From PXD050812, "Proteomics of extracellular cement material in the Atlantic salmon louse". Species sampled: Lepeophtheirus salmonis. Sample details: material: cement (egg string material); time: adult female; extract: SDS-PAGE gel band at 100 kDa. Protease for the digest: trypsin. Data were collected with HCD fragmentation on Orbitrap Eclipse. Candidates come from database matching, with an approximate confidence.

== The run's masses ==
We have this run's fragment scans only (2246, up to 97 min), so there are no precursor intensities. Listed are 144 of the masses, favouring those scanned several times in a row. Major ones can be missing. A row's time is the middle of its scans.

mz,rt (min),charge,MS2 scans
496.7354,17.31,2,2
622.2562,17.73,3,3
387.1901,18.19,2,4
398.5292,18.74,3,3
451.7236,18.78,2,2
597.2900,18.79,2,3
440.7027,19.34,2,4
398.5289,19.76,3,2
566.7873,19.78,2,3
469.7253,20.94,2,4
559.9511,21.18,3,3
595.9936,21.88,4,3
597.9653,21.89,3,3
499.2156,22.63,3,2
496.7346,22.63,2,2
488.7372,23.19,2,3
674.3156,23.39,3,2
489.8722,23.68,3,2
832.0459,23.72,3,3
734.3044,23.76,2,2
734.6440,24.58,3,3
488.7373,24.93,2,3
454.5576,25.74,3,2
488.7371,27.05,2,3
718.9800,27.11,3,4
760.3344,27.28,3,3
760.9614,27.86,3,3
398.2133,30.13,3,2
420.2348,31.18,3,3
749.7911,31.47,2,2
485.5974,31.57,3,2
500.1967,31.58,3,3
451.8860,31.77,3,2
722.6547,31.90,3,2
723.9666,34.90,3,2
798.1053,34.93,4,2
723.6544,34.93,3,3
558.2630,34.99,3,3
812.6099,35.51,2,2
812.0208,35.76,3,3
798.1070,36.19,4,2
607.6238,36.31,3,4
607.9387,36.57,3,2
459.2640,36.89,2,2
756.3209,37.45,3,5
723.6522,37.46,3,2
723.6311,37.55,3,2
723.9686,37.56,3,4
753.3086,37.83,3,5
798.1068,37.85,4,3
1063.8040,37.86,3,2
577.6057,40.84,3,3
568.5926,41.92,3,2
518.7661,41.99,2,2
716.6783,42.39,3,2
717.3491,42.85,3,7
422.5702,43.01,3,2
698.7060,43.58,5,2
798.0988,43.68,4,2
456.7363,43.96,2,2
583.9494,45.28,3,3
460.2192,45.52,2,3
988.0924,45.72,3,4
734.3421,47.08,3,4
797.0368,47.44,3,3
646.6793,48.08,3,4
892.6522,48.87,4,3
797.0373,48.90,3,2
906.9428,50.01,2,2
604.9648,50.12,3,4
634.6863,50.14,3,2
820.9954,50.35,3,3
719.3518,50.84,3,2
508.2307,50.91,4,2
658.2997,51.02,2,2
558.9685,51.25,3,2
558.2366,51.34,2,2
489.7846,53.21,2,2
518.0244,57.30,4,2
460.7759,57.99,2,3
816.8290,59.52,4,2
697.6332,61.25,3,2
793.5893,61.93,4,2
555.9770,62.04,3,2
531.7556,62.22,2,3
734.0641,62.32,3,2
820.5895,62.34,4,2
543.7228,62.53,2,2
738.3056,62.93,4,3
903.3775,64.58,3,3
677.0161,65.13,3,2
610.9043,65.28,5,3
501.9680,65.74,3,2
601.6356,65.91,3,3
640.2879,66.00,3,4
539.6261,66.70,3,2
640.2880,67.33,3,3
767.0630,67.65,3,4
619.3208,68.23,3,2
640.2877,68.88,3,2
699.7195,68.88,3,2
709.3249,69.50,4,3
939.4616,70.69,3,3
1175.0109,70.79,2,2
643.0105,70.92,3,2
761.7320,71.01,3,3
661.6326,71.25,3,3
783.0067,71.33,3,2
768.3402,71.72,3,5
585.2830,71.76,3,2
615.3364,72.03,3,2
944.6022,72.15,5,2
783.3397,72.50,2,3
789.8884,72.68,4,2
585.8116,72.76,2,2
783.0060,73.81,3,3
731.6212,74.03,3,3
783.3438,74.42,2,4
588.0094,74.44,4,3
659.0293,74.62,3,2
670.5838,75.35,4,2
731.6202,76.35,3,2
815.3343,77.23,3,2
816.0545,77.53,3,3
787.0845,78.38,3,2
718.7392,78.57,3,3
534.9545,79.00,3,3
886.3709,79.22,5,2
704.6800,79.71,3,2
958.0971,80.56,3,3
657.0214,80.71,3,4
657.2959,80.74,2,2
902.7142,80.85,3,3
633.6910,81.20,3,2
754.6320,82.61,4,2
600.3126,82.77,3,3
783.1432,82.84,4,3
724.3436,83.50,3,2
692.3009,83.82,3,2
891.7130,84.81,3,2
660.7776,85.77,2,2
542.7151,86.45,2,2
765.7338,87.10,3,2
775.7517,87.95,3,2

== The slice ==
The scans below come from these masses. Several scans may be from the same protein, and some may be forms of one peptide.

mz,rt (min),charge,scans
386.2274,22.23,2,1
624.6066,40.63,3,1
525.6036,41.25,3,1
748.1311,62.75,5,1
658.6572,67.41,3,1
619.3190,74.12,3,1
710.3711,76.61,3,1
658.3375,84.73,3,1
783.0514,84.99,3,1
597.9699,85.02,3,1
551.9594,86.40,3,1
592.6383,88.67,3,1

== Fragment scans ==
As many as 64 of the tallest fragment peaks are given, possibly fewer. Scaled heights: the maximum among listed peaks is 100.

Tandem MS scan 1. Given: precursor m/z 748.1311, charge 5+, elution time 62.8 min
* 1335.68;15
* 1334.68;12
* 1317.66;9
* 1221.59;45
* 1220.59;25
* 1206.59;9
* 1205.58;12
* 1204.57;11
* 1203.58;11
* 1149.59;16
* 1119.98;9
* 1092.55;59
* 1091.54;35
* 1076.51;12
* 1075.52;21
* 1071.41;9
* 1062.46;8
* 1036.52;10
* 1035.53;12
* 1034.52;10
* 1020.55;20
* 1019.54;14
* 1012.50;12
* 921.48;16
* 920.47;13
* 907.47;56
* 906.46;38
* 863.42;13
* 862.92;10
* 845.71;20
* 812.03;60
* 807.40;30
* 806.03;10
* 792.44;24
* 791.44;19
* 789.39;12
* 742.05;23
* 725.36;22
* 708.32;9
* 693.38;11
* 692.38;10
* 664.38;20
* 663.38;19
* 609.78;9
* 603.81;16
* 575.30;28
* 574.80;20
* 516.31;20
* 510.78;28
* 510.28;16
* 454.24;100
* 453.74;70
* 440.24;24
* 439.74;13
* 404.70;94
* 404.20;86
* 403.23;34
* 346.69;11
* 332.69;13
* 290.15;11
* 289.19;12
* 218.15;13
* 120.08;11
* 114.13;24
Ion assignments: y19^3+ at 812.03; y20^3+ at 845.71; immonium F at 120.08; b9-18 at 1071.41; y16^3+ at 708.32
Candidate: LSC[+57.0215]DYFDTSLTPVDNKDEYTFDHYNYKEEK
Chance of being right: 60%
Not ruled out: nothing close
From: VWFC domain-containing protein (Dwil\GK25623, A0A0K2T1R8), if the peptide is right

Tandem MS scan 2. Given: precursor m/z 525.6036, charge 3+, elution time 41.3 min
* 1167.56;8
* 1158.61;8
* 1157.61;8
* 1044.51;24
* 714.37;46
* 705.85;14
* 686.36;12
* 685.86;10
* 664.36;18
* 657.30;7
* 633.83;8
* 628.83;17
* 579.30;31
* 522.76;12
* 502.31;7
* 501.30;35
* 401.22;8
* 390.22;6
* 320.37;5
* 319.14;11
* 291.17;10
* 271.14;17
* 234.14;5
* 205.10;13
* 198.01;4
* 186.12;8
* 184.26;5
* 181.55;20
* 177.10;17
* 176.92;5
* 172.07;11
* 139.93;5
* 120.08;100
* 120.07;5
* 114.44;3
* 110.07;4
Ion assignments: immonium F at 120.08; y13^2+ at 714.37; y5 at 501.30; y10^2+ at 579.30; y9 at 1044.51; y6 at 664.36; a2 at 177.10; y11^2+ at 628.83; internal GNV at 271.14; b13-18^2+ at 705.85; b2 at 205.10; y9^2+ at 522.76; y12^2+ M+1 at 686.36; internal GN at 172.07; b3 at 319.14; y12^2+ at 685.86; y3 at 291.17; y7^2+ at 401.22; y10 M+1 at 1158.61; b11-18^2+ at 633.83; y10 at 1157.61; y2 at 234.14; immonium H at 110.07
Candidate: FGNVINEHYPLGSK
Chance of being right: 99%
Not ruled out: nothing close
From: Eukaryotic translation initiation factor 3 subunit B (LSAA_1571, A0A7R8CAV8)

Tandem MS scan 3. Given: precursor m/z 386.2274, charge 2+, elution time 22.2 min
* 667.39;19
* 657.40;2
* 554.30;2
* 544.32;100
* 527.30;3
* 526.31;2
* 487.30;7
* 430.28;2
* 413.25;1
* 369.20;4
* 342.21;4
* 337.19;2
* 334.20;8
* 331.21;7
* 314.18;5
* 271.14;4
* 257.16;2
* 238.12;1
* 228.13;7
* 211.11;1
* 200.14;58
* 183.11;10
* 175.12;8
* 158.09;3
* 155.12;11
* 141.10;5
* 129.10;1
Ion assignments: y6 at 544.32; a2 at 200.14; y1 at 175.12; y5 at 487.30; b2 at 228.13; y3 at 331.21; y3-17 at 314.18; internal GGVG at 271.14; y6-17 at 527.30; y1-17 at 158.09; a3 at 257.16; y4 at 430.28; y7 at 657.40; b2-17 at 211.11; y4-17 at 413.25
Candidate: NIGGVGVR
Chance of being right: 99%
Not ruled out: nothing close
From: hypothetical protein (LSAA_11219, A0A7R8H9T4)

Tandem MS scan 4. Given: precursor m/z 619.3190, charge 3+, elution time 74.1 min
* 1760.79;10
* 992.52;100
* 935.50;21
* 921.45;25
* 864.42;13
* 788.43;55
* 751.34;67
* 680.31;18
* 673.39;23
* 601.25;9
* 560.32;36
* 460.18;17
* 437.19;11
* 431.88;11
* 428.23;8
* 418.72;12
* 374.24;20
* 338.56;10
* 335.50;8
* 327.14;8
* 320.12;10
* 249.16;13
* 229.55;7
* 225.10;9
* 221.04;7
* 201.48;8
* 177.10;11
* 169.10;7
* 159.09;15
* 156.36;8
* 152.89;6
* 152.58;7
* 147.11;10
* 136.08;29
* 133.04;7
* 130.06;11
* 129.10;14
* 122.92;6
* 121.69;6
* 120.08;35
Ion assignments: y8 at 992.52; b6 at 751.34; y6 at 788.43; y4 at 560.32; immonium F at 120.08; immonium Y at 136.08; b8 at 921.45; y5 at 673.39; y7 at 935.50; y3 at 374.24; b5 at 680.31; internal EVC[+57.0215]A at 460.18; immonium W at 159.09; y1-18 at 129.10; b7 at 864.42; y1 at 147.11; internal GFD at 320.12; internal LWQ at 428.23; immonium C(cam) at 133.04
Candidate: YKEVC[+57.0215]AIGFDLWQVK
Chance of being right: 99%
Not ruled out: nothing close
From: Calreticulin (CALR, C1BUG5)

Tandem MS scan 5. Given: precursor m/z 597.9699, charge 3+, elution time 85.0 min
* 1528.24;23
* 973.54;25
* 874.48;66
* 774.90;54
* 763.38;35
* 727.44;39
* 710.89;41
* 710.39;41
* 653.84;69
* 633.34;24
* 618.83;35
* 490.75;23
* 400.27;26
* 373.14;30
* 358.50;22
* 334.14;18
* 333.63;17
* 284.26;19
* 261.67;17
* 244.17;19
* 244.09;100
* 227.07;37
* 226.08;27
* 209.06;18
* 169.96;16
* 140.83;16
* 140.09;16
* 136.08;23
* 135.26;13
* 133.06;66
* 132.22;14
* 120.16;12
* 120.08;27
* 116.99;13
Ion assignments: b2 at 244.09; y11^2+ at 653.84; y7 at 874.48; y13^2+ at 774.90; y12^2+ M+1 at 710.89; y12^2+ at 710.39; y6 at 727.44; b2-17 at 227.07; b3 at 373.14; immonium F at 120.08; b2-18 at 226.08; y3 at 400.27; y8 at 973.54; y2 at 244.17
Candidate: DQEIADFVM[+15.9949]DIVRPK
Chance of being right: 99%
Not ruled out: nothing close
From: DnaJ homolog subfamily C member 10 (A0A0K2TNM8)

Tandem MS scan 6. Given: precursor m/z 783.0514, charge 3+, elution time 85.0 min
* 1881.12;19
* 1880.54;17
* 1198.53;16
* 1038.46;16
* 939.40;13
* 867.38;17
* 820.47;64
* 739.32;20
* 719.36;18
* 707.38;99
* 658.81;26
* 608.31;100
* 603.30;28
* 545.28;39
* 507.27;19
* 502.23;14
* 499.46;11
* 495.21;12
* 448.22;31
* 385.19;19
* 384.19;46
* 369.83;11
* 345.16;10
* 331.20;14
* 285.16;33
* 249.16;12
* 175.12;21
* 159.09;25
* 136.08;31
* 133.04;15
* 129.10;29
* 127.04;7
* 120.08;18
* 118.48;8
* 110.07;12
Ion assignments: y5 at 608.31; y6 at 707.38; y7 at 820.47; b3 at 285.16; b4 at 448.22; immonium Y at 136.08; a2 at 129.10; y1 at 175.12; y4 at 507.27; y12^2+ at 719.36; immonium F at 120.08
Candidate: GVQYIDFSPNENYLVTFNAR
Chance of being right: 90%
Not ruled out: nothing close
From: Eukaryotic translation initiation factor 3 subunit B (LSAA_1571, A0A7R8CAV8)

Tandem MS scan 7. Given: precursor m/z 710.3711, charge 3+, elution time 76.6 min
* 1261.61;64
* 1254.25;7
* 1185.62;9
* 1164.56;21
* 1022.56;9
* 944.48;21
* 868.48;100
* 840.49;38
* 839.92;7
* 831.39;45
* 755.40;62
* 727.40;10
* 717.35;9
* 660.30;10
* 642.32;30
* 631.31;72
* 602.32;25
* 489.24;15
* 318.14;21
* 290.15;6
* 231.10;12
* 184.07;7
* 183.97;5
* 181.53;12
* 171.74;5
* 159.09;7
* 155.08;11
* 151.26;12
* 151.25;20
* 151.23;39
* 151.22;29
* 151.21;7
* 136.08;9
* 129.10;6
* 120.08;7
Ion assignments: b7 at 868.48; y11^2+ at 631.31; y11 at 1261.61; b6 at 755.40; y7 at 831.39; a7 at 840.49; b5 at 642.32; y5 at 602.32; internal PGY at 318.14; y10 at 1164.56; y8 at 944.48; y4 at 489.24; internal PG at 155.08; internal PGYLND at 660.30; a6 at 727.40; y6 at 717.35; b10 at 1185.62; b9 at 1022.56; immonium Y at 136.08
Candidate: RNELELIPGYLNDIGQER
Chance of being right: 99%
Not ruled out: nothing close
From: VWFC domain-containing protein (Dwil\GK25623, A0A0K2T1R8)

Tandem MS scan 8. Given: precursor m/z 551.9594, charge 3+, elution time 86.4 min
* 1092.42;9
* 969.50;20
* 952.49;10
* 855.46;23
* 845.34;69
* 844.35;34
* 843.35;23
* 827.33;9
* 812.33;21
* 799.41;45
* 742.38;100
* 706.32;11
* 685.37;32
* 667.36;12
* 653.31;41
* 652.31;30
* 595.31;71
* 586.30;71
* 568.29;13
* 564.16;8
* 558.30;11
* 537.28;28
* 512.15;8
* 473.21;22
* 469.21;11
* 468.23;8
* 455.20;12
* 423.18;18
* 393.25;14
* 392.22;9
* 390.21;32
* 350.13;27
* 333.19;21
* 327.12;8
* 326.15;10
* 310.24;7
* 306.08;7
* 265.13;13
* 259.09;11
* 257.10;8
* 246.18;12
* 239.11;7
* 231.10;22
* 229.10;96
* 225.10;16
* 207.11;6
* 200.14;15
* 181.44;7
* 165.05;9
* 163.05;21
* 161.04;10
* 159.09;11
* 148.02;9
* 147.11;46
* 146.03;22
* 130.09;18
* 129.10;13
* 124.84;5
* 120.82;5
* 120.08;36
Ion assignments: y6 at 742.38; y5 at 595.31; b5 at 586.30; y1 at 147.11; b7 at 799.41; immonium F at 120.08; b6 at 685.37; internal FSD at 350.13; y7 at 855.46; b4 at 473.21; y8 at 969.50; y1-17 at 130.09; b2 at 225.10; y3 at 393.25; y1-18 at 129.10; b5-18 at 568.29; b6-18 at 667.36; b4-18 at 455.20; y2 at 246.18; a5 at 558.30; b3 at 326.15; internal HT at 239.11
Candidate: SHTFLVNLFSDFVK
Chance of being right: 99%
Not ruled out: nothing close
From: Eukaryotic translation initiation factor 3 subunit B (LSAA_1571, A0A7R8CAV8)

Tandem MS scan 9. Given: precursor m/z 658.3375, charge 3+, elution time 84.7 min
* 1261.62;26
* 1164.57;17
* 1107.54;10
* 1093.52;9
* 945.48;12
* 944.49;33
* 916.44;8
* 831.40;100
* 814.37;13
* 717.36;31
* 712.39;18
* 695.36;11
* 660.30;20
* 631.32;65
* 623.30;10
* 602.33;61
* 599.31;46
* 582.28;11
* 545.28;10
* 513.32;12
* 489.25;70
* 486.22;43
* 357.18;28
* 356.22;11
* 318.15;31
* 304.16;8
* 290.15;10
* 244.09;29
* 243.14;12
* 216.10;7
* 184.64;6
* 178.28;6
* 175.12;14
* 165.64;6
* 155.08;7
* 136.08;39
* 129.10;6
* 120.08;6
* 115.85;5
Against scan 7, this peptide measures about 156.10 Da lighter. The peaks in common include that scan's y4, y5, y6, y7, y8, y10, y11 and y11^2+. Shifted by that mass: scan 7's b5 to 486.22 (b4 here), b6 to 599.31 (b5 here), b7 to 712.39 (b6 here).
Ion assignments: y7 at 831.40; y4 at 489.25; y11^2+ at 631.32; y5 at 602.33; b5 at 599.31; b4 at 486.22; immonium Y at 136.08; y8 at 944.49; y6 at 717.36; internal PGY at 318.15; b2 at 244.09; b3 at 357.18; y11 at 1261.62; internal PGYLND at 660.30; b6 at 712.39; y10 at 1164.57; y1 at 175.12; y7-17 at 814.37; internal EL at 243.14; internal LEL at 356.22; b5-17 at 582.28; b6-17 at 695.36; y9 at 1107.54; y2 at 304.16; a2 at 216.10; internal PG at 155.08
Candidate: NELELIPGYLNDIGQER
Chance of being right: 99%
Not ruled out: nothing close
From: VWFC domain-containing protein (Dwil\GK25623, A0A0K2T1R8)

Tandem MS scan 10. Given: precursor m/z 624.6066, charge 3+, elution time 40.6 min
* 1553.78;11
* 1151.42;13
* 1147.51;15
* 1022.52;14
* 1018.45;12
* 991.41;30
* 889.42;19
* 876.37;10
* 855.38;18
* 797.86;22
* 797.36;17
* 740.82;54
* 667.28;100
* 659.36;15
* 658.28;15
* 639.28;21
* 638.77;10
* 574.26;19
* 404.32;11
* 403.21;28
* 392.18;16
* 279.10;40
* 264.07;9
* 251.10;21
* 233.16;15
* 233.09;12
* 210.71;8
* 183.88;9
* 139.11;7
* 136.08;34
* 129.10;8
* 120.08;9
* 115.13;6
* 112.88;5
Ion assignments: y13^2+ at 667.28; y14^2+ at 740.82; b2 at 279.10; immonium Y at 136.08; y5 at 403.21; y15^2+ M+1 at 797.86; a2 at 251.10; y9 at 889.42; y11^2+ at 574.26; y15^2+ at 797.36; b3 at 392.18; y11 at 1147.51; y7 at 659.36; y13-18^2+ at 658.28; y10 at 1018.45; y12^2+ at 638.77; immonium F at 120.08
Candidate: YDLFGEEEDDQKGGGGR
Chance of being right: 99%
Not ruled out: nothing close
From: DnaJ homolog subfamily C member 10 (A0A0K2TNM8)

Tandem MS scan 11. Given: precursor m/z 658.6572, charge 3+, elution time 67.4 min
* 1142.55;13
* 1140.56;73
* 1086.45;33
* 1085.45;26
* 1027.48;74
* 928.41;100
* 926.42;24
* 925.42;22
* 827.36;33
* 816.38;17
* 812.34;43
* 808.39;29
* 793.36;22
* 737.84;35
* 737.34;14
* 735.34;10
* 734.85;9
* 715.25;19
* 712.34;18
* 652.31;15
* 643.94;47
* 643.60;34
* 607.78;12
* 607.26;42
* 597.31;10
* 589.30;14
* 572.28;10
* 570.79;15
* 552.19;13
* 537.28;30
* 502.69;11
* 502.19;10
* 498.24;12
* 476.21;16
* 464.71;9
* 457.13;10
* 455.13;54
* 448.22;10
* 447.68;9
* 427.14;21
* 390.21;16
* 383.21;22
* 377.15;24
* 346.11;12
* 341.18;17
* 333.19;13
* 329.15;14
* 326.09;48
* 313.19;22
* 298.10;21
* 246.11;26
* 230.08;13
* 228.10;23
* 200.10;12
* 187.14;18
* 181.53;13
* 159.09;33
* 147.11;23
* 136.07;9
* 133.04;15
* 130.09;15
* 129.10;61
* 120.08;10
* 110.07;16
Ion assignments: y8 at 928.41; y9 at 1027.48; y10 at 1140.56; y7 at 827.36; y14^2+ at 808.39; b3 at 246.11; internal FDN at 377.15; b3-18 at 228.10; y3 at 383.21; y6 at 712.34; b8-18 at 816.38; b4-18 at 341.18; internal FDNV at 476.21; immonium H at 110.07; y10^2+ at 570.79; internal DNV at 329.15; y4 at 498.24; y5 at 597.31; immonium F at 120.08; y8^2+ at 464.71; y13^2+ at 734.85
Candidate: SGTIFDNVLVTDDVDHAR
Chance of being right: 99%
Not ruled out: nothing close
From: Calreticulin (CALR, C1BUG5)

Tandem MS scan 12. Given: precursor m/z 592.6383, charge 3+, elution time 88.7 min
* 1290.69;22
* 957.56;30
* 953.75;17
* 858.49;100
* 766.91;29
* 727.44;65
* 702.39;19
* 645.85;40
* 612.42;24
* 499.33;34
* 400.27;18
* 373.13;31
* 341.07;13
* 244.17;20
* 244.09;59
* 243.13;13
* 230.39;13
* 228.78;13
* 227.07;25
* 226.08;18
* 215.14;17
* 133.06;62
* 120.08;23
Relative to scan 5, this peptide measures about 15.99 Da lighter. Recurring here: that scan's b2, b3, y2, y3 and y6. Moved by the same mass, divided by the ion's charge: that scan's y7 to 858.49, y8 to 957.56, y11^2+ to 645.85, y12^2+ to 702.39, y13^2+ to 766.91.
Ion assignments: y7 at 858.49; y6 at 727.44; b2 at 244.09; y11^2+ at 645.85; y4 at 499.33; b3 at 373.13; y8 at 957.56; y13^2+ at 766.91; b2-17 at 227.07; y5 at 612.42; immonium F at 120.08; y11 at 1290.69; y2 at 244.17; y12^2+ at 702.39; y3 at 400.27; b2-18 at 226.08; internal EI-28 at 215.14; internal EI at 243.13
Candidate: DQEIADFVMDIVRPK
Chance of being right: 99%
Not ruled out: nothing close
From: DnaJ homolog subfamily C member 10 (A0A0K2TNM8)

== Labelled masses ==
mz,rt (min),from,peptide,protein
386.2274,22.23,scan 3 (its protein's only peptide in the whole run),NIGGVGVR,hypothetical protein (A0A7R8H9T4) (rests on one peptide)
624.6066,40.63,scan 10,YDLFGEEEDDQKGGGGR,DnaJ homolog subfamily C member 10 (A0A0K2TNM8)
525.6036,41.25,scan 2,FGNVINEHYPLGSK,Eukaryotic translation initiation factor 3 subunit B (A0A7R8CAV8)
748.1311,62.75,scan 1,LSC[+57.0215]DYFDTSLTPVDNKDEYTFDHYNYKEEK (uncertain),"VWFC domain-containing protein (A0A0K2T1R8), if the peptide is right"
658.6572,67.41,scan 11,SGTIFDNVLVTDDVDHAR,CALR
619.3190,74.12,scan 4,YKEVC[+57.0215]AIGFDLWQVK,CALR
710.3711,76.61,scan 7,RNELELIPGYLNDIGQER,VWFC domain-containing protein (A0A0K2T1R8)
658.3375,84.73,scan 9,NELELIPGYLNDIGQER,VWFC domain-containing protein (A0A0K2T1R8)
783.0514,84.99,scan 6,GVQYIDFSPNENYLVTFNAR,Eukaryotic translation initiation factor 3 subunit B (A0A7R8CAV8)
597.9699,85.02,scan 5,DQEIADFVM[+15.9949]DIVRPK,DnaJ homolog subfamily C member 10 (A0A0K2TNM8)
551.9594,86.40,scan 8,SHTFLVNLFSDFVK,Eukaryotic translation initiation factor 3 subunit B (A0A7R8CAV8)
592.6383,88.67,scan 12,DQEIADFVMDIVRPK,DnaJ homolog subfamily C member 10 (A0A0K2TNM8)

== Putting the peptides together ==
- Scans 2, 6 and 8: 3 peptides of Eukaryotic translation initiation factor 3 subunit B (LSAA_1571, A0A7R8CAV8). These scans cover residues 87-100, 132-145 and 249-268 of its 673 residues.
- Scans 4 and 11: 2 peptides of Calreticulin (CALR, C1BUG5). These scans cover residues 307-339 of its 400 residues.
- Scans 5, 10 and 12: 2 peptides of DnaJ homolog subfamily C member 10 (A0A0K2TNM8). These scans cover residues 83-99 and 547-561 of its 784 residues.
- Scans 7 and 9: 2 peptides of VWFC domain-containing protein (Dwil\GK25623, A0A0K2T1R8). These scans cover residues 401-418 of its 701 residues. Scan 1 may belong here too.